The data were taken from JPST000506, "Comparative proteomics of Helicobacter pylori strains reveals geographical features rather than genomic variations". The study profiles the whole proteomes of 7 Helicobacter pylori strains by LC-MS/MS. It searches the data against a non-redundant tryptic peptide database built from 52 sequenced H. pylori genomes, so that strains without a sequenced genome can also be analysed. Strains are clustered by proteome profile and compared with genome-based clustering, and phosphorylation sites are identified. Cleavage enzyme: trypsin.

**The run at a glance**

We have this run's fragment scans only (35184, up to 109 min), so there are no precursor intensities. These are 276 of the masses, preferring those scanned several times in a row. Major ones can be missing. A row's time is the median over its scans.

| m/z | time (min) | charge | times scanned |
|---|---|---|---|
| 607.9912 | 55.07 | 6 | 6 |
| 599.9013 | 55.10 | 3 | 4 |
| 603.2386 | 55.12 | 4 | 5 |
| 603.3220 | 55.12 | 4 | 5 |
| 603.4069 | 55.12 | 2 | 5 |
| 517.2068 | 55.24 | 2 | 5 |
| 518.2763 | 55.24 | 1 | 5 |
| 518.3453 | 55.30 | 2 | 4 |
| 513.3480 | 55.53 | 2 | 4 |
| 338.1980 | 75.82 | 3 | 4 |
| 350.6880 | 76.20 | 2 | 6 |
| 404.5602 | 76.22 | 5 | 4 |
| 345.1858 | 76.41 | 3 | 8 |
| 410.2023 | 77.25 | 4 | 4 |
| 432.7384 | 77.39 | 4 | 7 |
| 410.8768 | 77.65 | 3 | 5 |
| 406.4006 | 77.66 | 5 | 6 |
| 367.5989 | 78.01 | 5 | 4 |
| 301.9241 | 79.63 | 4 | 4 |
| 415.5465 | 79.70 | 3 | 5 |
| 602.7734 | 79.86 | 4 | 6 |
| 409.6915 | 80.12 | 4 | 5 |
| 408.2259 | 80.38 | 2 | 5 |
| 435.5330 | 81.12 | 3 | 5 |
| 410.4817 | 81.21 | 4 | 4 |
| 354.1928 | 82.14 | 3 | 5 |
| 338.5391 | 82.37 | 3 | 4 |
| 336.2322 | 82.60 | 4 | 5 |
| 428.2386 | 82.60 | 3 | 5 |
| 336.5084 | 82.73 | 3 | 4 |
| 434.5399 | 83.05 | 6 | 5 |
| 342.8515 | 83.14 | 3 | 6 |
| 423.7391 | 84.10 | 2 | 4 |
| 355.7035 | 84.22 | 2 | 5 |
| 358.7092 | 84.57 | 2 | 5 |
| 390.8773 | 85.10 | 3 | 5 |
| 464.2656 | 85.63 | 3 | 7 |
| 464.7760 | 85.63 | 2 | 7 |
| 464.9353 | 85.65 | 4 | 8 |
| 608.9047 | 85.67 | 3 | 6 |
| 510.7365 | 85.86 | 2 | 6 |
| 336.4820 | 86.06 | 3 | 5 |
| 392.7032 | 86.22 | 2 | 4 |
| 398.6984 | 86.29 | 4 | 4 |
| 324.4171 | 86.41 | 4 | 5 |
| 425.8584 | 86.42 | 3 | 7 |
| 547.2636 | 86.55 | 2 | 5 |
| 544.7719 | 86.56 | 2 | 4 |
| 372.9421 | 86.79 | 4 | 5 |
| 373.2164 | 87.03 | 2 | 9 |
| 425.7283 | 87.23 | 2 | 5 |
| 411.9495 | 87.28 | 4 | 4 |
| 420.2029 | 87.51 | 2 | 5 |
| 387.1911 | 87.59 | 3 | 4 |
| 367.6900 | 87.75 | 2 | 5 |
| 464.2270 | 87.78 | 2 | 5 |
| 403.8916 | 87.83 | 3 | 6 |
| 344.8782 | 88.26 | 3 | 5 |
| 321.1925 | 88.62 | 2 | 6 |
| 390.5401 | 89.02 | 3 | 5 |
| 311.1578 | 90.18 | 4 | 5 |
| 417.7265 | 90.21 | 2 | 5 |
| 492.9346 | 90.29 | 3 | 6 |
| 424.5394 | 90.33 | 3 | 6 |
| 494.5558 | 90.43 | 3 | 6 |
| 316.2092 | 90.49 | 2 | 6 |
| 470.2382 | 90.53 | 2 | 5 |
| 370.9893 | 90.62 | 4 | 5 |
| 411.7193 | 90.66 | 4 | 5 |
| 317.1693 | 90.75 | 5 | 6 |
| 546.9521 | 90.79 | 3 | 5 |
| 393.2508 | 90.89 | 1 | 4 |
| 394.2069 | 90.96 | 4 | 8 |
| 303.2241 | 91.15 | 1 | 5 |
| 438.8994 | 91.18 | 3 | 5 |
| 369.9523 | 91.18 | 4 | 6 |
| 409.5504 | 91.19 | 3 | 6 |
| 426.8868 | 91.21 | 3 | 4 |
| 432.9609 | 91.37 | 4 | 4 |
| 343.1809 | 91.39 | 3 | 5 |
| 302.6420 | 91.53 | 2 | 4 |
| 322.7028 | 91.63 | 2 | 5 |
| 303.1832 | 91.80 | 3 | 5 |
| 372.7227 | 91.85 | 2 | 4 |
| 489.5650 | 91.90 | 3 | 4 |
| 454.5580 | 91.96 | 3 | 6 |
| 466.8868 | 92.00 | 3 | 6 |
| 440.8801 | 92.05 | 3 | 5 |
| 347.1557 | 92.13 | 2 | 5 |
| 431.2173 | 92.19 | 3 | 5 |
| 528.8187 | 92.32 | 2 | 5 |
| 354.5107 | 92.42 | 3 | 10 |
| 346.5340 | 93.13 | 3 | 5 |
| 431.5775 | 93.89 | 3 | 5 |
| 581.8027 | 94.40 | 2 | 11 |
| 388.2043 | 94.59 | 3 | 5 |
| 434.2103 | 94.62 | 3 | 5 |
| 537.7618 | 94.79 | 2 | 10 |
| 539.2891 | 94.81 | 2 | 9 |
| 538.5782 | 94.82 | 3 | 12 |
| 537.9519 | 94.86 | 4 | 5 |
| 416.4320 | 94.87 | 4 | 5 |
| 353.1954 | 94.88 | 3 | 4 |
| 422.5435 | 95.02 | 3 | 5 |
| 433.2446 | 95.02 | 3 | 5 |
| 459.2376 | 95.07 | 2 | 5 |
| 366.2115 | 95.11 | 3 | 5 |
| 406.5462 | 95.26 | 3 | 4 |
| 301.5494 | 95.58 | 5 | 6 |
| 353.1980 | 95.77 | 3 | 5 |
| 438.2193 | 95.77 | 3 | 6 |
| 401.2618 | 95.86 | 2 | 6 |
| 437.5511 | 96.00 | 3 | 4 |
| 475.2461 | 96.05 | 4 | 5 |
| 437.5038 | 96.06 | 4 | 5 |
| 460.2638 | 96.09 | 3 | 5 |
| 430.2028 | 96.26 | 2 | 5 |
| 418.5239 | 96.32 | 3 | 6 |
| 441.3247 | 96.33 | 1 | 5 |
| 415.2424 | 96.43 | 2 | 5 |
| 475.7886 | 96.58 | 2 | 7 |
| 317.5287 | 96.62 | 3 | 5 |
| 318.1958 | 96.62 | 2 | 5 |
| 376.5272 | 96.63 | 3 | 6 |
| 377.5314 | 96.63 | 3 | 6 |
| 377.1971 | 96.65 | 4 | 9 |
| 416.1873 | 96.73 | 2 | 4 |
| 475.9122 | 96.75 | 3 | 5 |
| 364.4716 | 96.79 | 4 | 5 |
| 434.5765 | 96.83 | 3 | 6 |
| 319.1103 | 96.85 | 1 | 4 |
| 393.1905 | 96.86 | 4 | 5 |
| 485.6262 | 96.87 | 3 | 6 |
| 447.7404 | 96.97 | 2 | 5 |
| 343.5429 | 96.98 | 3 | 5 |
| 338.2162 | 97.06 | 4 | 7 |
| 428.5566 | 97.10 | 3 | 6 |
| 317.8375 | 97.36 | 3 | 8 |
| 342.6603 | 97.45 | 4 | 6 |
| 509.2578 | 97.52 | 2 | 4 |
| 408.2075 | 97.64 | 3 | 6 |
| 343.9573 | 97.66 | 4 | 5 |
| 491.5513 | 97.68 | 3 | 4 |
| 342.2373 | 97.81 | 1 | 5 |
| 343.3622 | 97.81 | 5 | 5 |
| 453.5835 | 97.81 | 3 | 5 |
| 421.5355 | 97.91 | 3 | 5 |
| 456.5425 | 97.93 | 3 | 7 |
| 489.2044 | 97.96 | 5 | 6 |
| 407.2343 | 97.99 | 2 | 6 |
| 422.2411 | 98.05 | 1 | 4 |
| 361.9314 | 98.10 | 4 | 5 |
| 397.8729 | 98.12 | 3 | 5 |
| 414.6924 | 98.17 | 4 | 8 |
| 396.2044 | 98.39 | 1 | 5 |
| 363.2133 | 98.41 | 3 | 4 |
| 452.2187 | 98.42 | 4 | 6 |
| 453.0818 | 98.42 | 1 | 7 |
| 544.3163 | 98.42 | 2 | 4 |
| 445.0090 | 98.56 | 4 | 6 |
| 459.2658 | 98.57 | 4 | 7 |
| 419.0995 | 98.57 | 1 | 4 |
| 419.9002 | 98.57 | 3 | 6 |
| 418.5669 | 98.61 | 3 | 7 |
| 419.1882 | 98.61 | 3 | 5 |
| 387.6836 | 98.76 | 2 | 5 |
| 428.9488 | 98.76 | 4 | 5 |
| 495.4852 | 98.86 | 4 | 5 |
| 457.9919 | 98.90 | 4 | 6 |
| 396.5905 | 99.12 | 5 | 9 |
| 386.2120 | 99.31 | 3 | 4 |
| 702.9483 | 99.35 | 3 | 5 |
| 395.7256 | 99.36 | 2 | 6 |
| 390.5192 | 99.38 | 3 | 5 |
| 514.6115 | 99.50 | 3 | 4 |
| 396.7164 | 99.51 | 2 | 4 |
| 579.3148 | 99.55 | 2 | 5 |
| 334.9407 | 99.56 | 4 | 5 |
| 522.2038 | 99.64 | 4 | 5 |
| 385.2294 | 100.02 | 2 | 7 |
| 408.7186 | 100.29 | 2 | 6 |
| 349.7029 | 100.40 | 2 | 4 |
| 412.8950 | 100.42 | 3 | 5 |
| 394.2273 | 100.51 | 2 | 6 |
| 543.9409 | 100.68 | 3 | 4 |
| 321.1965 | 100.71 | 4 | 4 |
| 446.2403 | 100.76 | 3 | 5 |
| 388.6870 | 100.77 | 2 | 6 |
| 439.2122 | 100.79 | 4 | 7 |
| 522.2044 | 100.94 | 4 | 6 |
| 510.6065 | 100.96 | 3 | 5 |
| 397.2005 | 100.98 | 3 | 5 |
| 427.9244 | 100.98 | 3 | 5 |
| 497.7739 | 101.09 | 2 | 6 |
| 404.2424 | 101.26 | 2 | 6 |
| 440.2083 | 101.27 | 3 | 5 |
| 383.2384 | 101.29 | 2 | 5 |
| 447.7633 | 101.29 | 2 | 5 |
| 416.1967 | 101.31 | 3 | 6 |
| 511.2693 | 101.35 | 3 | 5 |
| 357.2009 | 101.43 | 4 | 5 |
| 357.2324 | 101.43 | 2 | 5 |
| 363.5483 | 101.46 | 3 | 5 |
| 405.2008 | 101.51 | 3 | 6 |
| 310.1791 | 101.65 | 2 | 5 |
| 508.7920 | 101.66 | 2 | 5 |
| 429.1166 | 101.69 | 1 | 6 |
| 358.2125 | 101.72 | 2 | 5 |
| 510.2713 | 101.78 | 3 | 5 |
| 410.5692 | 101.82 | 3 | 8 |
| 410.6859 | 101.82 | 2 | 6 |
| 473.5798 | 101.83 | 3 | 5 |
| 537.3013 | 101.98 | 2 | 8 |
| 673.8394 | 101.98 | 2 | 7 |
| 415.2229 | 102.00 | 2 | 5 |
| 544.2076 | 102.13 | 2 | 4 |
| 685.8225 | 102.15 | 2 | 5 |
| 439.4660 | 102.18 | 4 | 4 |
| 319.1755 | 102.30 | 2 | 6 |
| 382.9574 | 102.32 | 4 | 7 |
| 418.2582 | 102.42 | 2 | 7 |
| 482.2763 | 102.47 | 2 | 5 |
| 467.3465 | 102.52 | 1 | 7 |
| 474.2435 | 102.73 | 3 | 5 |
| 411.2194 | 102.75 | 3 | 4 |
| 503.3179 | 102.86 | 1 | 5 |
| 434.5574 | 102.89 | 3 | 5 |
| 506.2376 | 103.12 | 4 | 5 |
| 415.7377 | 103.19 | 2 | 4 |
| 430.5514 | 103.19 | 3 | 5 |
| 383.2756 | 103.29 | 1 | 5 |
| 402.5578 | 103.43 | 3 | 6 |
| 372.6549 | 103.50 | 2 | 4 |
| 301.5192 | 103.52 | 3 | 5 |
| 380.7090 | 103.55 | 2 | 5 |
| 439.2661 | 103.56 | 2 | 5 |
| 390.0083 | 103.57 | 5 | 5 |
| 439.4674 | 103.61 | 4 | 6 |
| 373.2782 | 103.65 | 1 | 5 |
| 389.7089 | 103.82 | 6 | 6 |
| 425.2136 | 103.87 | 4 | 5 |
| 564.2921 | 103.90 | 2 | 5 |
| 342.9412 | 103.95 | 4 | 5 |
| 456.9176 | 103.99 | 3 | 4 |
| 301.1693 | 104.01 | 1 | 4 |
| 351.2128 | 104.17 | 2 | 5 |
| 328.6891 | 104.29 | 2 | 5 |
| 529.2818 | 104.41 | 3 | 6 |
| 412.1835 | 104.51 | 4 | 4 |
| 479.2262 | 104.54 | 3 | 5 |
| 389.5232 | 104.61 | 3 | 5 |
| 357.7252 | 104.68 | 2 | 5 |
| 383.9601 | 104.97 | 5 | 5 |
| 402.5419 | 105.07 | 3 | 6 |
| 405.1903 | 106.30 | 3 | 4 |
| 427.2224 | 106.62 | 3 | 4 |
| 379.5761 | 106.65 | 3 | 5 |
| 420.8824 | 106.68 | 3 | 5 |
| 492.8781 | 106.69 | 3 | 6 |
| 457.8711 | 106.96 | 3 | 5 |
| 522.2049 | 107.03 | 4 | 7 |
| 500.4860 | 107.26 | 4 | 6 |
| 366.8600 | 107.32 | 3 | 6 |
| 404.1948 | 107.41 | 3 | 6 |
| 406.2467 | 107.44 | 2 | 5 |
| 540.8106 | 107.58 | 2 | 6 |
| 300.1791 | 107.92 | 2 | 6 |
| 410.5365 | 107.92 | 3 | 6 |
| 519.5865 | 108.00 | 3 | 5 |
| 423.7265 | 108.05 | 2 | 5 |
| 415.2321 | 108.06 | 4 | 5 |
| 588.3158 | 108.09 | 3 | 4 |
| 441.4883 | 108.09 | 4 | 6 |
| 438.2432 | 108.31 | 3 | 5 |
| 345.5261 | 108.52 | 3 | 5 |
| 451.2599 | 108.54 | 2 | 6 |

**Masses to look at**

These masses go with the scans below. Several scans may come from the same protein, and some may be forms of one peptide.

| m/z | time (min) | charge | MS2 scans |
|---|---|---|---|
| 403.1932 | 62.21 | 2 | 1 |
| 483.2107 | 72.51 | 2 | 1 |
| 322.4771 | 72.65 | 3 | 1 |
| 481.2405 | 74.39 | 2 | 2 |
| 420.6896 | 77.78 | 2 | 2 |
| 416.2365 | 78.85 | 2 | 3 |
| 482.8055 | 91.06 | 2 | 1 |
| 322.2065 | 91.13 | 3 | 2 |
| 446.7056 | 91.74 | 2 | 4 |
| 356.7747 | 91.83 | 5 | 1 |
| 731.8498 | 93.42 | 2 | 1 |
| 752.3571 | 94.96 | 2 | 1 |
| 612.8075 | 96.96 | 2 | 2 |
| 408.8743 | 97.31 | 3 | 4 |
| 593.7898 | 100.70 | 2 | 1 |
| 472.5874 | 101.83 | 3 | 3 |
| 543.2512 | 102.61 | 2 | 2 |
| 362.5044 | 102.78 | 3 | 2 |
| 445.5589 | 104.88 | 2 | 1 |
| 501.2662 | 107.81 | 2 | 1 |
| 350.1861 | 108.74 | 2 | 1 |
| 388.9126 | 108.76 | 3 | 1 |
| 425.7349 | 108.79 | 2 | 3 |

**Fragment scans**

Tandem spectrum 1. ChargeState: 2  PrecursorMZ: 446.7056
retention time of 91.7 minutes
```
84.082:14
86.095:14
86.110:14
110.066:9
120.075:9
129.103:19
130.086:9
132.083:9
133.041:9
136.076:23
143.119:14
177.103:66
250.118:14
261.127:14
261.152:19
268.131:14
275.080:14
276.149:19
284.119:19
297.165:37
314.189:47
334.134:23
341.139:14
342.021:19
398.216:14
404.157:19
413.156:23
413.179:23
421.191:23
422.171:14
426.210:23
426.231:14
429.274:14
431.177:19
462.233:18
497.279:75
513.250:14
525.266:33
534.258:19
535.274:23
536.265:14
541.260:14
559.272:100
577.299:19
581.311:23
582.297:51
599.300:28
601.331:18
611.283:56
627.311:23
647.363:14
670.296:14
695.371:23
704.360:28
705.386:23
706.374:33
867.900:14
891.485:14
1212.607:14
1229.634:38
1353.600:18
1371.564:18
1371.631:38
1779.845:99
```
ID: [Carbamidomethyl]-FEPGEEK (confidence 0.40); alternatively none of these (confidence 0.60)
Protein: Urease subunit alpha (ureA, Q9ZMZ4), if the peptide is right
Assignments: 559.272 y5; 177.103 a1; 334.134 b2; 413.179 b3-H2O; 129.103 y1-H2O; 276.149 y2; 431.177 b3; 462.233 y4; 84.082 imm. K-NH3; 541.260 y5-H2O; 670.296 y6-H2O; 130.086 y1-NH3

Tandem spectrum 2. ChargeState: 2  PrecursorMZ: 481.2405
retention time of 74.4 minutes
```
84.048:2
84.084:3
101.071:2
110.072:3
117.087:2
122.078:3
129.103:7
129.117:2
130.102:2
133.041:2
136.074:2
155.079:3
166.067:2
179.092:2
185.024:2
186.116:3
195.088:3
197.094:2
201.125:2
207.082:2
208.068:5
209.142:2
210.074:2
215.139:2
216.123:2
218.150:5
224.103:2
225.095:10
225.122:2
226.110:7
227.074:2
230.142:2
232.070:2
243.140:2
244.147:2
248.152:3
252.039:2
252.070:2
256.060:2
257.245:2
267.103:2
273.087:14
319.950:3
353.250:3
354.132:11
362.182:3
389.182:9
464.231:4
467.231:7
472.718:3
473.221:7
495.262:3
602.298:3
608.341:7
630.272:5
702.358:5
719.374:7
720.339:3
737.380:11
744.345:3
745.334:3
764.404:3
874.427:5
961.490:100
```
ID: SHEIYNKA (confidence 0.99)
Protein: a variant or close relative of TonB-system energizer ExbB (exbB, A0AAE7DVZ5)
Assignments: 354.132 b3; 737.380 y6; 225.095 b2; 467.231 b4; 608.341 y5; 719.374 y6-H2O; 218.150 y2; 630.272 b5; 874.427 y7; 110.072 imm. H; 472.718 precursor-NH3(2+); 495.262 y4; 602.298 a5; 720.339 y6-NH3; 744.345 b6; 136.074 imm. Y; 201.125 y2-NH3; 207.082 b2-H2O

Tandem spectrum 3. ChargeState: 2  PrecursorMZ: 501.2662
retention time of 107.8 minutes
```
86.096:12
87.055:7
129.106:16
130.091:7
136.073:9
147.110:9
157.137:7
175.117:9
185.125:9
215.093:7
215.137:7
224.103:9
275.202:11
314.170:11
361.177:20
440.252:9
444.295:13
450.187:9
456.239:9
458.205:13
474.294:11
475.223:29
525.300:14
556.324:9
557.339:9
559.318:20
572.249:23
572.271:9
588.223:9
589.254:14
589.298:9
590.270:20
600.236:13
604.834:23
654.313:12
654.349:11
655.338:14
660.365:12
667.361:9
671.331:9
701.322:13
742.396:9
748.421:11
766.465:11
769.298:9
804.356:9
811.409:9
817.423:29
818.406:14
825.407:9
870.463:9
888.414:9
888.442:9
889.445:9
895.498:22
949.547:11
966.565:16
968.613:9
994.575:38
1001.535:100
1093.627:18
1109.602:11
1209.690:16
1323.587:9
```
ID: LAYESYKK (confidence 0.99)
Protein: Methyltransferase (B0X64_03090, A0A2A6XCS9)
Assignments: 1001.535 precursor; 817.423 y6; 525.300 y4; 86.096 imm. L/I; 275.202 y2; 654.349 y5; 136.073 imm. Y; 147.110 y1; 185.125 b2; 870.463 y7-H2O; 888.442 y7; 889.445 y7 isotope; 130.091 y1-NH3; 157.137 a2

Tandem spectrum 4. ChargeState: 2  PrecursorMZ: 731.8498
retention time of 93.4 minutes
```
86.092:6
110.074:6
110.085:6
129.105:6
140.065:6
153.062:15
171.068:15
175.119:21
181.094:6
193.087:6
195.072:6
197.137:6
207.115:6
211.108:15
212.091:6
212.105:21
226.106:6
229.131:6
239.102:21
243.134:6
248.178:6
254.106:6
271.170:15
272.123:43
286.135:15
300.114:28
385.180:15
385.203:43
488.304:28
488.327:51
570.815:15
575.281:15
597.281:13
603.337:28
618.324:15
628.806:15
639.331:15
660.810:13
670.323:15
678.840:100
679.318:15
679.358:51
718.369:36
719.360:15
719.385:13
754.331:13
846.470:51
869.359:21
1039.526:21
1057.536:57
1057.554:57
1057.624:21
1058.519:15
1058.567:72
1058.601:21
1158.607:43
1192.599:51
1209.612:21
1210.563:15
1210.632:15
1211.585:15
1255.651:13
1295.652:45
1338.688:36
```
ID: [Acetyl]-M[Oxidation]DTPNKDDSIIR (confidence 0.99)
Protein: Putative nickel-responsive regulator (HP_1338, O25896) (or a close relative)
Assignments: 1058.567 y9 isotope; 1057.554 y9; 488.327 y4; 846.470 y7; 1158.607 y10; 718.369 y6; 603.337 y5; 175.119 y1; 1039.526 y9-H2O; 271.170 y2-NH3; 570.815 y10-H2O(2+); 628.806 y11-NH3(2+); 719.360 y6 isotope; 1255.651 y11-H2O

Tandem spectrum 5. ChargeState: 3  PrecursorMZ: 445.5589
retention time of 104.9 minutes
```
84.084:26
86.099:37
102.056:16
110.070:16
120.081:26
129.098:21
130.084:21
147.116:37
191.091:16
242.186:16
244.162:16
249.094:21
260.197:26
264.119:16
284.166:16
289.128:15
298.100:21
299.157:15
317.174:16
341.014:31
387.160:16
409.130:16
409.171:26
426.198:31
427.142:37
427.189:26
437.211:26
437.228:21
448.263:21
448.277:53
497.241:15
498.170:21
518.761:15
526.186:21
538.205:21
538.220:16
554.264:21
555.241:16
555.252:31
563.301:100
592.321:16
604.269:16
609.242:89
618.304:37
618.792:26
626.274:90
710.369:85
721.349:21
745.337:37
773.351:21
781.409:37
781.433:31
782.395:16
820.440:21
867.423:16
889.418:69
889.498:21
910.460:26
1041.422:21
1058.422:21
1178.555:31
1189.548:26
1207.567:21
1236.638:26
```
ID: KC[Carbamidomethyl]HQAFDSTLK (confidence 0.90)
Protein: Uncharacterized protein (B0X41_03740, A0A2A6VK02)
Assignments: 563.301 y5; 710.369 y6; 448.277 y4; 86.099 imm. L/I; 147.116 y1; 781.409 y7; 426.198 b3; 120.081 imm. F; 260.197 y2; 409.171 b3-NH3; 1189.548 y10-NH3; 130.084 y1-NH3; 554.264 b4; 1058.422 b9-NH3; 110.070 imm. H; 242.186 y2-H2O; 538.220 b9(2+); 289.128 b2

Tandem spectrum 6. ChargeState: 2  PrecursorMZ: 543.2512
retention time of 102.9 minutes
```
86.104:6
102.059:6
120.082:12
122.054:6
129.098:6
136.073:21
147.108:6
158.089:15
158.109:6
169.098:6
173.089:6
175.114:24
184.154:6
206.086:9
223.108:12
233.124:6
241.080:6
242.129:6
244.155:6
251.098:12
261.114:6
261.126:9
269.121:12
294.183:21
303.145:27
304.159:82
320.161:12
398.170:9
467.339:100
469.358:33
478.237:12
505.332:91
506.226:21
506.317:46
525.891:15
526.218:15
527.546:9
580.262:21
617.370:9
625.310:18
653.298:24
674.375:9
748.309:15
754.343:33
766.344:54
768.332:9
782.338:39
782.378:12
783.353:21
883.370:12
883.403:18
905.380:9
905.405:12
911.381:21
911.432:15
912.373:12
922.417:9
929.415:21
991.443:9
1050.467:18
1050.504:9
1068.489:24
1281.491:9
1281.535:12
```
ID: YRGEFEER (confidence 0.99)
Protein: Chaperone protein ClpB (clpB, P71404)
Assignments: 304.159 y2; 766.344 y6; 782.338 b6; 754.343 a6; 303.145 b2-NH3; 175.114 y1; 653.298 b5; 136.073 imm. Y; 506.226 b4; 580.262 y4; 783.353 b6 isotope; 911.381 b7; 158.089 y1-NH3; 748.309 y6-H2O; 120.082 imm. F; 320.161 b2; 478.237 a4; 883.370 a7; 905.405 y7-NH3; 912.373 b7 isotope; 922.417 y7

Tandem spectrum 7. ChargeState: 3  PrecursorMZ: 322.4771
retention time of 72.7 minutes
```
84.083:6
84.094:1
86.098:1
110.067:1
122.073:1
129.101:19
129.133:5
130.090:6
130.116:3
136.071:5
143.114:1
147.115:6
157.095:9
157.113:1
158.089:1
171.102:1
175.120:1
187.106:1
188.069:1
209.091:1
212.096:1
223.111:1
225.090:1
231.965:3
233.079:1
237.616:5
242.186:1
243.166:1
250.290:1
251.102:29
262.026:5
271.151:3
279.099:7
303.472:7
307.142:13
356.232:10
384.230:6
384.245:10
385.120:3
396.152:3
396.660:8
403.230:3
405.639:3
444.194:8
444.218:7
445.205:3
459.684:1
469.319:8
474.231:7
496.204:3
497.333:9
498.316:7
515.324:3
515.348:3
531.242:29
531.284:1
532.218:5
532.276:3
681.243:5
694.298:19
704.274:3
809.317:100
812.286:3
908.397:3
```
ID: GVDYSHC[Carbamidomethyl]K (confidence 0.99)
Protein: 4Fe-4S binding protein (HG562_05380, A0AAE7TRJ9)
Assignments: 809.317 y6; 251.102 int YS; 531.242 y4; 129.101 a2; 694.298 y5; 307.142 y2; 157.095 b2; 396.660 y6-NH3(2+); 444.194 y3; 279.099 int DY; 303.472 y7(3+); 84.083 imm. K-NH3; 130.090 y1-NH3; 147.115 y1; 396.152 y6-H2O(2+); 445.205 y3 isotope; 908.397 y7; 223.111 int YS-CO

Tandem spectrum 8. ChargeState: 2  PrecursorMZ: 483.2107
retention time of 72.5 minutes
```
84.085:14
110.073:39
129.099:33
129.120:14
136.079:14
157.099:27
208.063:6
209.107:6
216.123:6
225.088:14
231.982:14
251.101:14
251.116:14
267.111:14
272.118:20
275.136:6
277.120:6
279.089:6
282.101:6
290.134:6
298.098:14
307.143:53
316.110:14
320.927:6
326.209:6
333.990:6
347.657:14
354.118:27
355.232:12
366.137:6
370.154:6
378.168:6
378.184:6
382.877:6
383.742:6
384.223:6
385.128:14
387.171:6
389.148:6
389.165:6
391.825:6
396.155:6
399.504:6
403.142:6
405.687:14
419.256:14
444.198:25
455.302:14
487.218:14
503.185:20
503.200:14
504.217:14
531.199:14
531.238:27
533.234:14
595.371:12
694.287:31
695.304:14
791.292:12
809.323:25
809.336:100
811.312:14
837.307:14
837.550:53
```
The same neutral mass as scan 7, at another charge and at about the same time. Recurring here: that scan's b2, y2, y3, y4, y5 and y6.
ID: GVDYSHC[Carbamidomethyl]K (confidence 0.99)
Protein: 4Fe-4S binding protein (HG562_05380, A0AAE7TRJ9)
Assignments: 307.143 y2; 110.073 imm. H; 129.099 a2; 694.287 y5; 157.099 b2; 531.238 y4; 444.198 y3; 809.323 y6; 272.118 b3; 503.185 int DYSH; 347.657 y5(2+); 385.128 int SHC[Carbamidomethyl]; 504.217 b5-H2O; 791.292 y6-H2O; 378.168 int VDY; 396.155 y6-H2O(2+)

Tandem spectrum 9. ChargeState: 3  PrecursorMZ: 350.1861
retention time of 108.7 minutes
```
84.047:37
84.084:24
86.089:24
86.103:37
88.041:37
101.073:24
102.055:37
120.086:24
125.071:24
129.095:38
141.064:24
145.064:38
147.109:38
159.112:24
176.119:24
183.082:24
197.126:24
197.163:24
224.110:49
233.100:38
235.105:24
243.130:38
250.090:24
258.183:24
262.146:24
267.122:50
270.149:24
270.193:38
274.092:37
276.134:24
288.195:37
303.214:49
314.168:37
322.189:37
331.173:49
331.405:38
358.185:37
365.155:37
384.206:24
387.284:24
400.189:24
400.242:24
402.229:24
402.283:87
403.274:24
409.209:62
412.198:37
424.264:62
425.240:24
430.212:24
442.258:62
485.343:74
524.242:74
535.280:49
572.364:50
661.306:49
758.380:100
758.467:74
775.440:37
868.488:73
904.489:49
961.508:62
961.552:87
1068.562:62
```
ID: SGEMEIVRK (confidence 0.90)
Protein: site-specific DNA-methyltransferase (adenine-specific) (B0X69_06120, A0A4Y4WV63)
Assignments: 402.283 y3; 961.508 y8; 303.214 y2; 904.489 y7; 145.064 b2; 147.109 y1; 102.055 imm. E; 775.440 y6; 258.183 y4(2+)

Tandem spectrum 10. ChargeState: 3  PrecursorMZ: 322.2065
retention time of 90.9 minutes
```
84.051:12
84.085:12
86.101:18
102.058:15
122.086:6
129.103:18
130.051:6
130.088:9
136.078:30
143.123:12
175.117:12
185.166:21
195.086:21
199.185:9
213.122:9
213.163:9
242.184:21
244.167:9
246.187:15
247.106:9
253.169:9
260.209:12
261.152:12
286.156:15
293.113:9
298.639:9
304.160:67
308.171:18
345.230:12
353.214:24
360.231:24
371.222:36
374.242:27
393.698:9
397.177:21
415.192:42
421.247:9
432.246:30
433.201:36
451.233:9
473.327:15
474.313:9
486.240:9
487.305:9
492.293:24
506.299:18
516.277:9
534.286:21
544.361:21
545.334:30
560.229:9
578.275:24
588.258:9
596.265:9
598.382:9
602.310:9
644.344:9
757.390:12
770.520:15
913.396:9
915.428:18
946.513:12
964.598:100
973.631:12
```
ID: GHIIAIGRK (confidence 0.90)
Protein: Kinase inhibitor protein (HPATCC43504_00444, A0AAD1G3J1)
Assignments: 964.598 precursor; 360.231 y3; 492.293 b5; 195.086 b2; 544.361 y5; 308.171 b3; 129.103 y1-H2O; 473.327 y4; 770.520 y7; 130.088 y1-NH3; 421.247 b4
Looks chimeric with: KLEYEER, 3+, precursor 322.83. Ions: 175.117 y1; 242.184 b2; 304.160 y2; 371.222 b3; 433.201 y3; 534.286 b4; 596.265 y4

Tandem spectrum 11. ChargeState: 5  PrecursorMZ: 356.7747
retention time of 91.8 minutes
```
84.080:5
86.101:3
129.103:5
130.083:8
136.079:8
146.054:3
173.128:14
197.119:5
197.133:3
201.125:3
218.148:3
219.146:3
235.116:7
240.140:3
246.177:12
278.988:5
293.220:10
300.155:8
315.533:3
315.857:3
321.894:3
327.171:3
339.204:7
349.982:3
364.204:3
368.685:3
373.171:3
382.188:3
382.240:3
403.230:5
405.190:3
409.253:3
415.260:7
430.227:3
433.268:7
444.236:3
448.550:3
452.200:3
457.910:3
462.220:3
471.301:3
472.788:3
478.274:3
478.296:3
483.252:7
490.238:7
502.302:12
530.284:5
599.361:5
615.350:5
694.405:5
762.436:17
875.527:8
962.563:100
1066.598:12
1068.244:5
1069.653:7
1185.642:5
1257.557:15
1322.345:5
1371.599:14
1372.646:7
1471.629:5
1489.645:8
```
ID: ERGFH[Carbamidomethyl]GAKSDDNYVK (confidence 0.10); alternatively [Carbamidomethyl]-ERGFHGAKSDDNYVK (confidence 0.10); alternatively ERGFHGAK[Carbamidomethyl]SDDNYVK (confidence 0.05); alternatively none of these (confidence 0.75)
These differ only in where the modification sits.
Protein: Urease subunit alpha (ureA, Q9ZMZ4), if the peptide is right
Assignments (best match): 1257.557 b11; 1371.599 b12; 246.177 y2; 130.083 y1-NH3; 490.238 b4; 84.080 imm. K-NH3; 129.103 y1-H2O; 462.220 b8-NH3(2+)

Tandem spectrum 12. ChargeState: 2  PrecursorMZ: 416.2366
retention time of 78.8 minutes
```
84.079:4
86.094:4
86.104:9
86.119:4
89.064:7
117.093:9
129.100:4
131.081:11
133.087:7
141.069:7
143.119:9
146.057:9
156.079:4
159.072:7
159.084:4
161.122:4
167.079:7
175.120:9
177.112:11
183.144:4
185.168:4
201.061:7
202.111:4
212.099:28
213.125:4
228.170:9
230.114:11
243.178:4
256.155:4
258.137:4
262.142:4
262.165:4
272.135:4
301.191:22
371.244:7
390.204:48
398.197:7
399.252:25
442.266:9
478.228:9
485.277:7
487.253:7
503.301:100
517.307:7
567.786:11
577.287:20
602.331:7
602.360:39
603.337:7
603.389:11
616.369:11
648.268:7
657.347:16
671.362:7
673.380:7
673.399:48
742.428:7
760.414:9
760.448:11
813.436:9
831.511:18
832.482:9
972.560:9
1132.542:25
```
ID: ASAVITNR (confidence 0.99)
Protein: Phosphoenolpyruvate synthase (ppsA, Q9ZMV4)
Assignments: 503.301 y4; 390.204 y3; 673.399 y6; 602.360 y5; 212.099 b3-H2O; 657.347 b7; 131.081 a2; 230.114 b3; 760.448 y7; 175.120 y1; 442.266 b5; 141.069 b2-H2O; 159.072 b2; 485.277 y4-H2O; 742.428 y7-H2O; 86.094 imm. L/I; 202.111 a3; 272.135 y2-NH3

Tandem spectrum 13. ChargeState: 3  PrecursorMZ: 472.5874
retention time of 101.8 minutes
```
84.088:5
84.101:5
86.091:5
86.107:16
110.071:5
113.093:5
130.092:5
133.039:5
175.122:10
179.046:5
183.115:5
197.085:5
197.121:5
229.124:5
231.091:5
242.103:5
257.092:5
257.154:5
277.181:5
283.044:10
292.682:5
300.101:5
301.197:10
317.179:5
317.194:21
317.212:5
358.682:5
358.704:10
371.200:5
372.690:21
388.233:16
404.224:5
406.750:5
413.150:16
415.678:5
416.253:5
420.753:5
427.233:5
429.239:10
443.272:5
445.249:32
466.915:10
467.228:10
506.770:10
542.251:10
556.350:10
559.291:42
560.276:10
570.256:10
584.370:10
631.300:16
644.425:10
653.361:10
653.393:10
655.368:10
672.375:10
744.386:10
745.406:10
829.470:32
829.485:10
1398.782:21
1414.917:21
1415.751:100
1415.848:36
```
ID: KRGEIC[Carbamidomethyl]INGAAAR (confidence 0.99)
Protein: Aspartate 1-decarboxylase (panD, A0A1Q9JAQ9)
Assignments: 1415.751 precursor; 559.291 y6; 445.249 y5; 317.194 y3; 372.690 b6(2+); 388.233 y4; 175.122 y1; 429.239 b7(2+); 466.915 precursor-NH3(3+); 542.251 y6-NH3; 584.370 b5; 655.368 y7-NH3; 672.375 y7; 744.386 b6; 229.124 y2-NH3; 292.682 b5(2+); 371.200 y4-NH3

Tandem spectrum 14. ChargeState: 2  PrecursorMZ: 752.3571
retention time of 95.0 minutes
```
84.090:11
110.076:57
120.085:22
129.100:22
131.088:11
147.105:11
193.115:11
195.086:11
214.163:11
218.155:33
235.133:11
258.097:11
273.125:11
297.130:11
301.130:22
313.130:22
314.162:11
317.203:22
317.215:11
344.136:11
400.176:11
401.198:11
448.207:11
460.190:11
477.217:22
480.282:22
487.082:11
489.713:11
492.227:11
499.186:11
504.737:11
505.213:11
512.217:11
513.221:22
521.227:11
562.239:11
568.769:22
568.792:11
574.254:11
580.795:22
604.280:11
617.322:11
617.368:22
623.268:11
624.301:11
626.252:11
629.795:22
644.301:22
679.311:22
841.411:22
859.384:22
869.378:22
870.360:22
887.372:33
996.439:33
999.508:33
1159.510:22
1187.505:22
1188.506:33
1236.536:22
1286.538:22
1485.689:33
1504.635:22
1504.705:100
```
ID: YGFHGTSHHYVAK (confidence 0.99)
Protein: Acetate kinase (ackA, A0A1A9HCN7)
Assignments: 218.155 y2; 887.372 b8; 999.508 y9; 129.100 y1-H2O; 477.217 a4; 480.282 y4; 679.311 b12(2+); 841.411 y7; 859.384 a8; 869.378 b8-H2O; 1159.510 a10; 1187.505 b10; 1286.538 b11; 317.215 y3; 505.213 b4; 562.239 b5; 568.792 y10(2+); 617.322 y5

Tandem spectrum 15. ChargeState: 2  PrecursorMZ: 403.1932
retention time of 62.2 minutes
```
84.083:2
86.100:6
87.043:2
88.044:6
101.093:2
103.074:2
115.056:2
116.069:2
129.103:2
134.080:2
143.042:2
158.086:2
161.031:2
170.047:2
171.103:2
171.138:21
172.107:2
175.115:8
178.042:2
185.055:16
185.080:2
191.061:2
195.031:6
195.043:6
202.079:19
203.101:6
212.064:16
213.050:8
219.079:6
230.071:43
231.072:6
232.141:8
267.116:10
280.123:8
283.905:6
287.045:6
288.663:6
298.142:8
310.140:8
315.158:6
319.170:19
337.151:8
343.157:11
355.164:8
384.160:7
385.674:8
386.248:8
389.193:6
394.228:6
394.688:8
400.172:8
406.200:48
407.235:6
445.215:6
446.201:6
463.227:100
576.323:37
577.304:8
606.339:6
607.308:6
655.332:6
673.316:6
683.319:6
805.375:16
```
ID: DNLGSSGR (confidence 0.99)
Protein: Adhesin-binding fucosylated histo-blood group antigen (babB, Q7WV89)
Assignments: 463.227 y5; 406.200 y4; 230.071 b2; 576.323 y6; 202.079 a2; 319.170 y3; 212.064 b2-H2O; 805.375 precursor; 343.157 b3; 175.115 y1; 213.050 b2-NH3; 232.141 y2; 337.151 y7-NH3(2+); 394.688 precursor-NH3(2+); 400.172 b4; 231.072 b2 isotope; 288.663 y6(2+); 315.158 a3; 389.193 y4-NH3; 445.215 y5-H2O; 446.201 y5-NH3; 673.316 y7-NH3; 158.086 y1-NH3

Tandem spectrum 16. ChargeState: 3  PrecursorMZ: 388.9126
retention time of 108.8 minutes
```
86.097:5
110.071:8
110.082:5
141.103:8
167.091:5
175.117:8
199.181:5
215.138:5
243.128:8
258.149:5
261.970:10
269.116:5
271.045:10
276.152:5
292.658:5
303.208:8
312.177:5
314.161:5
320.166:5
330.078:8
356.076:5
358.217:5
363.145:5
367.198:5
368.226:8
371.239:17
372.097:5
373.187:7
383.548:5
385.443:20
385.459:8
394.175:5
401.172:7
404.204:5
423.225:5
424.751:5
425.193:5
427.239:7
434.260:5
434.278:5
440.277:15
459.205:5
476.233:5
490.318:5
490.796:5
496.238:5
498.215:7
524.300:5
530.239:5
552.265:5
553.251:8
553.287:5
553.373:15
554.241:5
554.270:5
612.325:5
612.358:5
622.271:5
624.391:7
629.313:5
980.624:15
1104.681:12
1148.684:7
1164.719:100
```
ID: [Carbamidomethyl]-KLELALHKR (confidence 0.45); alternatively K[Carbamidomethyl]LELALHKR (confidence 0.15); alternatively KLE[Carbamidomethyl]LALHKR (confidence 0.05); alternatively none of these (confidence 0.35)
These differ only in where the modification sits.
Protein: TonB-system energizer ExbB (exbB, A0AAE7DVZ5) (or a close relative), if the peptide is right
Assignments (best match): 1164.719 precursor; 440.277 y3; 553.373 y4; 110.071 imm. H; 141.103 b2-H2O(2+); 175.117 y1; 303.208 y2; 624.391 y5; 86.097 imm. L/I; 424.751 y7-H2O(2+); 490.318 y8(2+); 524.300 b4-NH3; 612.358 b5

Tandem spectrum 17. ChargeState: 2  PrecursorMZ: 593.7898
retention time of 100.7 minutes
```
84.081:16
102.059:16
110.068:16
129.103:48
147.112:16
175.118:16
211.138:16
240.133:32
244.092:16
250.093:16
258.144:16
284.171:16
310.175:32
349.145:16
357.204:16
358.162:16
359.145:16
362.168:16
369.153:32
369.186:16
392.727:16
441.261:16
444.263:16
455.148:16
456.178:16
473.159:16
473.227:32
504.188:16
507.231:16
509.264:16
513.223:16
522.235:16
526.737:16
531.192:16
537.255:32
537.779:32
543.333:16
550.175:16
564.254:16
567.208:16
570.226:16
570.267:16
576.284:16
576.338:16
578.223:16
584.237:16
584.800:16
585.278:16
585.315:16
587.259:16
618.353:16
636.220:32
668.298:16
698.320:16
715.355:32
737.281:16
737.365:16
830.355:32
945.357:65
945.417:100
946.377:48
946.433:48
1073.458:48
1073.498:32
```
ID: IKDDQNYYK (confidence 0.99)
Protein: Tetratricopeptide repeat protein (EGV97_06655, A0A1V3A381)
Assignments: 945.417 y7; 129.103 y1-H2O; 946.433 y7 isotope; 310.175 y2; 473.227 y3; 537.255 y8(2+); 715.355 y5; 830.355 y6; 1073.498 y8; 84.081 imm. K-NH3; 147.112 y1; 349.145 b6-NH3(2+); 357.204 b3; 358.162 y5(2+); 473.159 int DDQN; 570.267 y4-NH3; 584.800 precursor-H2O(2+); 585.278 precursor-NH3(2+); 587.259 y4; 698.320 y5-NH3

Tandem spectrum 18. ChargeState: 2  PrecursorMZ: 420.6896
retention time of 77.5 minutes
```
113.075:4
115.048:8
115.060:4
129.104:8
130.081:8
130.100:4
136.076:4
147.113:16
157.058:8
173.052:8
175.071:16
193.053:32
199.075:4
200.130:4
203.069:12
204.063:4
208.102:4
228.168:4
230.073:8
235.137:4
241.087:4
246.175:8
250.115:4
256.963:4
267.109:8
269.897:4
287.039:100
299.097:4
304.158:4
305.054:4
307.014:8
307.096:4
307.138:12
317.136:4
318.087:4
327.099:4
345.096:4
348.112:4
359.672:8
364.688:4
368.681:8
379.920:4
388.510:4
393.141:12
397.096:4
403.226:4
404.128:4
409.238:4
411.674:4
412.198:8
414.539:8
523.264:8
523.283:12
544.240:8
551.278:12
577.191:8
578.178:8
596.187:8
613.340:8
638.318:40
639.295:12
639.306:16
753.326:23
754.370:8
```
ID: SDDNYVK (confidence 0.99)
Protein: Urease subunit alpha (ureA, Q9ZMZ4)
Assignments: 638.318 y5; 753.326 y6; 147.113 y1; 175.071 a2; 203.069 b2; 393.141 int DNY; 523.283 y4; 130.081 y1-NH3; 246.175 y2; 577.191 b5-H2O; 578.178 b5-NH3; 136.076 imm. Y; 228.168 y2-H2O; 318.087 b3; 345.096 int DDN; 409.238 y3; 411.674 precursor-H2O(2+)

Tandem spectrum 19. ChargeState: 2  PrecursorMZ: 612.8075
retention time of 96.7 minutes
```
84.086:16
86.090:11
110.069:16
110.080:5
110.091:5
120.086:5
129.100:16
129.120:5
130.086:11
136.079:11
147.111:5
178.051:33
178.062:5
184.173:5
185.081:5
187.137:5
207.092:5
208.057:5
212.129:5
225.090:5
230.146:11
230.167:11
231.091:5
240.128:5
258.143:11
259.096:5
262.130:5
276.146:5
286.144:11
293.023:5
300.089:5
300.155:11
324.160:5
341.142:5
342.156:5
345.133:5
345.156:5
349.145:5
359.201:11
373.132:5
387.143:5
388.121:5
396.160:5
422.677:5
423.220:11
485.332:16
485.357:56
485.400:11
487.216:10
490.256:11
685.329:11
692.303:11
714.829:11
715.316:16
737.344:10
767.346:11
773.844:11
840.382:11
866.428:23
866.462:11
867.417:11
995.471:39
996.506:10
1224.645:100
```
ID: TKEESQVFEK (confidence 0.99)
Protein: a variant or close relative of Phosphoenolpyruvate synthase (ppsA, Q9ZMV4)
Assignments: 995.471 y8; 866.428 y7; 129.100 y1-H2O; 130.086 y1-NH3; 230.146 b2; 258.143 y2-H2O; 359.201 b3; 423.220 y3; 685.329 b6-H2O; 867.417 y7 isotope; 147.111 y1; 212.129 b2-H2O; 276.146 y2; 342.156 b3-NH3

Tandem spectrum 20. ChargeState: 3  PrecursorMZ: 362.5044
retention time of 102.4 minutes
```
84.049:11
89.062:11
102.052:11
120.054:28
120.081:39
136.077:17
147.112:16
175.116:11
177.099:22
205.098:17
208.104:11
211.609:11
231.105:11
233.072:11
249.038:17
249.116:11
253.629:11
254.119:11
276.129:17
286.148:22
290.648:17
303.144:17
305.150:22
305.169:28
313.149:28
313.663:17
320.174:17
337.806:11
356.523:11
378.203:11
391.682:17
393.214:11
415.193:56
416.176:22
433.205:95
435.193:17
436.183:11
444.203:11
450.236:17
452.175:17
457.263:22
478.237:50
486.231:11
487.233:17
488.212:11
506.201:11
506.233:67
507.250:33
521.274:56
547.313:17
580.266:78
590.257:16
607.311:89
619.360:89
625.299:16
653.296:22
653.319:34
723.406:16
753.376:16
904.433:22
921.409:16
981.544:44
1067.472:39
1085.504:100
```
The same neutral mass as scan 6, in a different charge state. Shared peaks include that scan's b4, b5, y1 and y4.
ID: YRGEFEER (confidence 0.99)
Protein: Chaperone protein ClpB (clpB, P71404)
Assignments: 1085.504 precursor; 433.205 y3; 580.266 y4; 506.233 b4; 415.193 y3-H2O; 478.237 a4; 120.081 imm. F; 286.148 y2-H2O; 653.296 b5; 416.176 y3-NH3; 904.433 y7-H2O; 136.077 imm. Y; 290.648 y4(2+); 303.144 b2-NH3; 320.174 b2; 391.682 b6(2+); 175.116 y1; 208.104 y3-H2O(2+); 253.629 b4(2+); 488.212 b4-H2O

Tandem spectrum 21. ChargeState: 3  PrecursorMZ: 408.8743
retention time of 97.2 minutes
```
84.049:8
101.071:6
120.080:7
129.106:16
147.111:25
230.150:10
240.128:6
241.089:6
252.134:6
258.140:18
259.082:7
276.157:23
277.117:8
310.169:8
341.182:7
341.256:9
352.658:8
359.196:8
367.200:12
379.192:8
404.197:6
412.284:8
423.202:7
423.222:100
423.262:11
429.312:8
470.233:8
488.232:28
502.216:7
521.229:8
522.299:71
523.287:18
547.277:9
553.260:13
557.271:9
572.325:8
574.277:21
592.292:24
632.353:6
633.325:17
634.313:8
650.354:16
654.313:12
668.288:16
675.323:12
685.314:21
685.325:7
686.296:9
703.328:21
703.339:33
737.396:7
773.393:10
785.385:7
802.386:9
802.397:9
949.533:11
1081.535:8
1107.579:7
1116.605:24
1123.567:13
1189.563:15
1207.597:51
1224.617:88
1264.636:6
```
Same neutral mass as scan 19, at another charge and at about the same time. Shared peaks include scan 19's b2, b3, y1 and y3.
ID: TKEESQVFEK (confidence 0.99)
Protein: a variant or close relative of Phosphoenolpyruvate synthase (ppsA, Q9ZMV4)
Assignments: 423.222 y3; 1224.617 precursor; 522.299 y4; 488.232 b4; 147.111 y1; 276.157 y2; 703.328 b6; 685.314 b6-H2O; 258.140 y2-H2O; 633.325 y5-NH3; 129.106 y1-H2O; 650.354 y5; 1123.567 y9; 230.150 b2; 557.271 b5-H2O; 686.296 b6-NH3; 802.397 b7; 470.233 b4-H2O; 277.117 int FE; 359.196 b3; 737.396 y6; 785.385 b7-NH3; 120.080 imm. F; 341.182 b3-H2O; 632.353 y5-H2O; 101.071 imm. Q

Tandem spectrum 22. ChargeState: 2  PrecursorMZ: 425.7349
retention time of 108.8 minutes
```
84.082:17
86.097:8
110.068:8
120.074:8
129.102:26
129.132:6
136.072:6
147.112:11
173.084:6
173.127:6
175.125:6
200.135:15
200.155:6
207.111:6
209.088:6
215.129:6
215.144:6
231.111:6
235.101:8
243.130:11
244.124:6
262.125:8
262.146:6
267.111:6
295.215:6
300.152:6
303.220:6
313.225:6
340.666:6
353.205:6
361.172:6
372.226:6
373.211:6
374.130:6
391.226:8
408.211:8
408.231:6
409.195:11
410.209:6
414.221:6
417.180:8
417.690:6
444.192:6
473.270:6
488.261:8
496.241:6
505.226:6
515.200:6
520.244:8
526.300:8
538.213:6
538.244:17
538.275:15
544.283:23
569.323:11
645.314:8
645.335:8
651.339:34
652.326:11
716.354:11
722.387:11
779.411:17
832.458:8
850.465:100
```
ID: AKIEFDK (confidence 0.95)
Protein: a variant or close relative of Tetratricopeptide repeat protein (EGV97_06655, A0A1V3A381)
Assignments: 850.465 precursor; 651.339 y5; 129.102 y1-H2O; 84.082 imm. K-NH3; 538.244 y4; 779.411 y6; 200.135 b2; 147.112 y1; 409.195 y3; 86.097 imm. L/I; 520.244 y4-H2O; 244.124 y2-H2O; 262.146 y2; 295.215 b3-H2O; 313.225 b3; 505.226 int IEFD

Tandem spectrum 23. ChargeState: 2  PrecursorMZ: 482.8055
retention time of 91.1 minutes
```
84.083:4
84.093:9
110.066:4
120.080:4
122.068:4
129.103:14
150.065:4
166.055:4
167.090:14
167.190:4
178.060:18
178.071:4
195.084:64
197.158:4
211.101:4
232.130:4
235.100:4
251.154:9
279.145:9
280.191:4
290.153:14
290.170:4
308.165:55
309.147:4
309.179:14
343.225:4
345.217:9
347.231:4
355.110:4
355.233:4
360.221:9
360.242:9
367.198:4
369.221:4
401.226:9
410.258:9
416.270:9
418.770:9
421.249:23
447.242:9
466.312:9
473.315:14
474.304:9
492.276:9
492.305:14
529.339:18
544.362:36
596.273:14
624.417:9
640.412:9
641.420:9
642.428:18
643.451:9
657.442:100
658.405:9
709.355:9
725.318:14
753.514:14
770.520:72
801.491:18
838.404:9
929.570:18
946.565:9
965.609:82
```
The same neutral mass as scan 10, in a different charge state and at about the same time. The peaks in common include scan 10's b2, b3, b4, b5, y4, y5 and y7.
ID: GHIIAIGRK (confidence 0.99)
Protein: Kinase inhibitor protein (HPATCC43504_00444, A0AAD1G3J1)
Assignments: 657.442 y6; 770.520 y7; 195.084 b2; 308.165 b3; 544.362 y5; 421.249 b4; 801.491 b8-NH3; 129.103 y1-H2O; 167.090 a2; 290.153 b3-H2O; 473.315 y4; 492.305 b5; 753.514 y7-NH3; 360.242 y3; 401.226 b8-NH3(2+); 474.304 precursor-NH3(2+); 640.412 y6-NH3; 84.083 imm. K-NH3; 355.233 int IAIG

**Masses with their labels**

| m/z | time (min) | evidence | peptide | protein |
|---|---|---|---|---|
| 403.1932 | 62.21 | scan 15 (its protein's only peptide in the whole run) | DNLGSSGR | babB (rests on one peptide) |
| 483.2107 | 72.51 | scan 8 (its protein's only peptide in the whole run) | GVDYSHC[Carbamidomethyl]K | 4Fe-4S binding protein (A0AAE7TRJ9) (rests on one peptide) |
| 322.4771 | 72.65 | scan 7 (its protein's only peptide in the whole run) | GVDYSHC[Carbamidomethyl]K | 4Fe-4S binding protein (A0AAE7TRJ9) (rests on one peptide) |
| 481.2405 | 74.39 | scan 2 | SHEIYNKA | a variant or close relative of exbB |
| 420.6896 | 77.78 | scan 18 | SDDNYVK | ureA |
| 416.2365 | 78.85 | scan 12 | ASAVITNR | ppsA |
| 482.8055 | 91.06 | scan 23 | GHIIAIGRK | Kinase inhibitor protein (A0AAD1G3J1) |
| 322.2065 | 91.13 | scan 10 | GHIIAIGRK | Kinase inhibitor protein (A0AAD1G3J1) |
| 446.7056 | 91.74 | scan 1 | [Carbamidomethyl]-FEPGEEK (only a guess) | ureA, if the peptide is right |
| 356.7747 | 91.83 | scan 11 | ERGFH[Carbamidomethyl]GAKSDDNYVK (only a guess) | ureA, if the peptide is right |
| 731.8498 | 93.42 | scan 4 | [Acetyl]-M[Oxidation]DTPNKDDSIIR | HP_1338 (or a close relative) |
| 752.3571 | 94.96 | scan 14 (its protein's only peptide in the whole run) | YGFHGTSHHYVAK | ackA (rests on one peptide) |
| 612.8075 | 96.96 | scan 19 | TKEESQVFEK | a variant or close relative of ppsA |
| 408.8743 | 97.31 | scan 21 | TKEESQVFEK | a variant or close relative of ppsA |
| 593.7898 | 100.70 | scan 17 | IKDDQNYYK | Tetratricopeptide repeat protein (A0A1V3A381) |
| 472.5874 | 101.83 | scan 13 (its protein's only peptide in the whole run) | KRGEIC[Carbamidomethyl]INGAAAR | panD (rests on one peptide) |
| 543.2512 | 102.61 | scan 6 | YRGEFEER | clpB |
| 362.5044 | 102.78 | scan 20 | YRGEFEER | clpB |
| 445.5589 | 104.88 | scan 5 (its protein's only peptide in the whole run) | KC[Carbamidomethyl]HQAFDSTLK | Uncharacterized protein (A0A2A6VK02) (rests on one peptide) |
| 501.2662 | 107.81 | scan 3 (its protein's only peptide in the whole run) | LAYESYKK | Methyltransferase (A0A2A6XCS9) (rests on one peptide) |
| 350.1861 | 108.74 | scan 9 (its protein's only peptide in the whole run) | SGEMEIVRK | site-specific DNA-methyltransferase (adenine-specific) (A0A4Y4WV63) (rests on one peptide) |
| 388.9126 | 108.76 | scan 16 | [Carbamidomethyl]-KLELALHKR (only a guess) | exbB (or a close relative), if the peptide is right |
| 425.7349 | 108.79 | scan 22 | AKIEFDK | a variant or close relative of Tetratricopeptide repeat protein (A0A1V3A381) |

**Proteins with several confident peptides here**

- Scans 12, 19 and 21: 2 peptides of Phosphoenolpyruvate synthase (ppsA, Q9ZMV4) or of its close relatives.
- Scans 17 and 22: 2 peptides of Tetratricopeptide repeat protein (EGV97_06655, A0A1V3A381) or of its close relatives.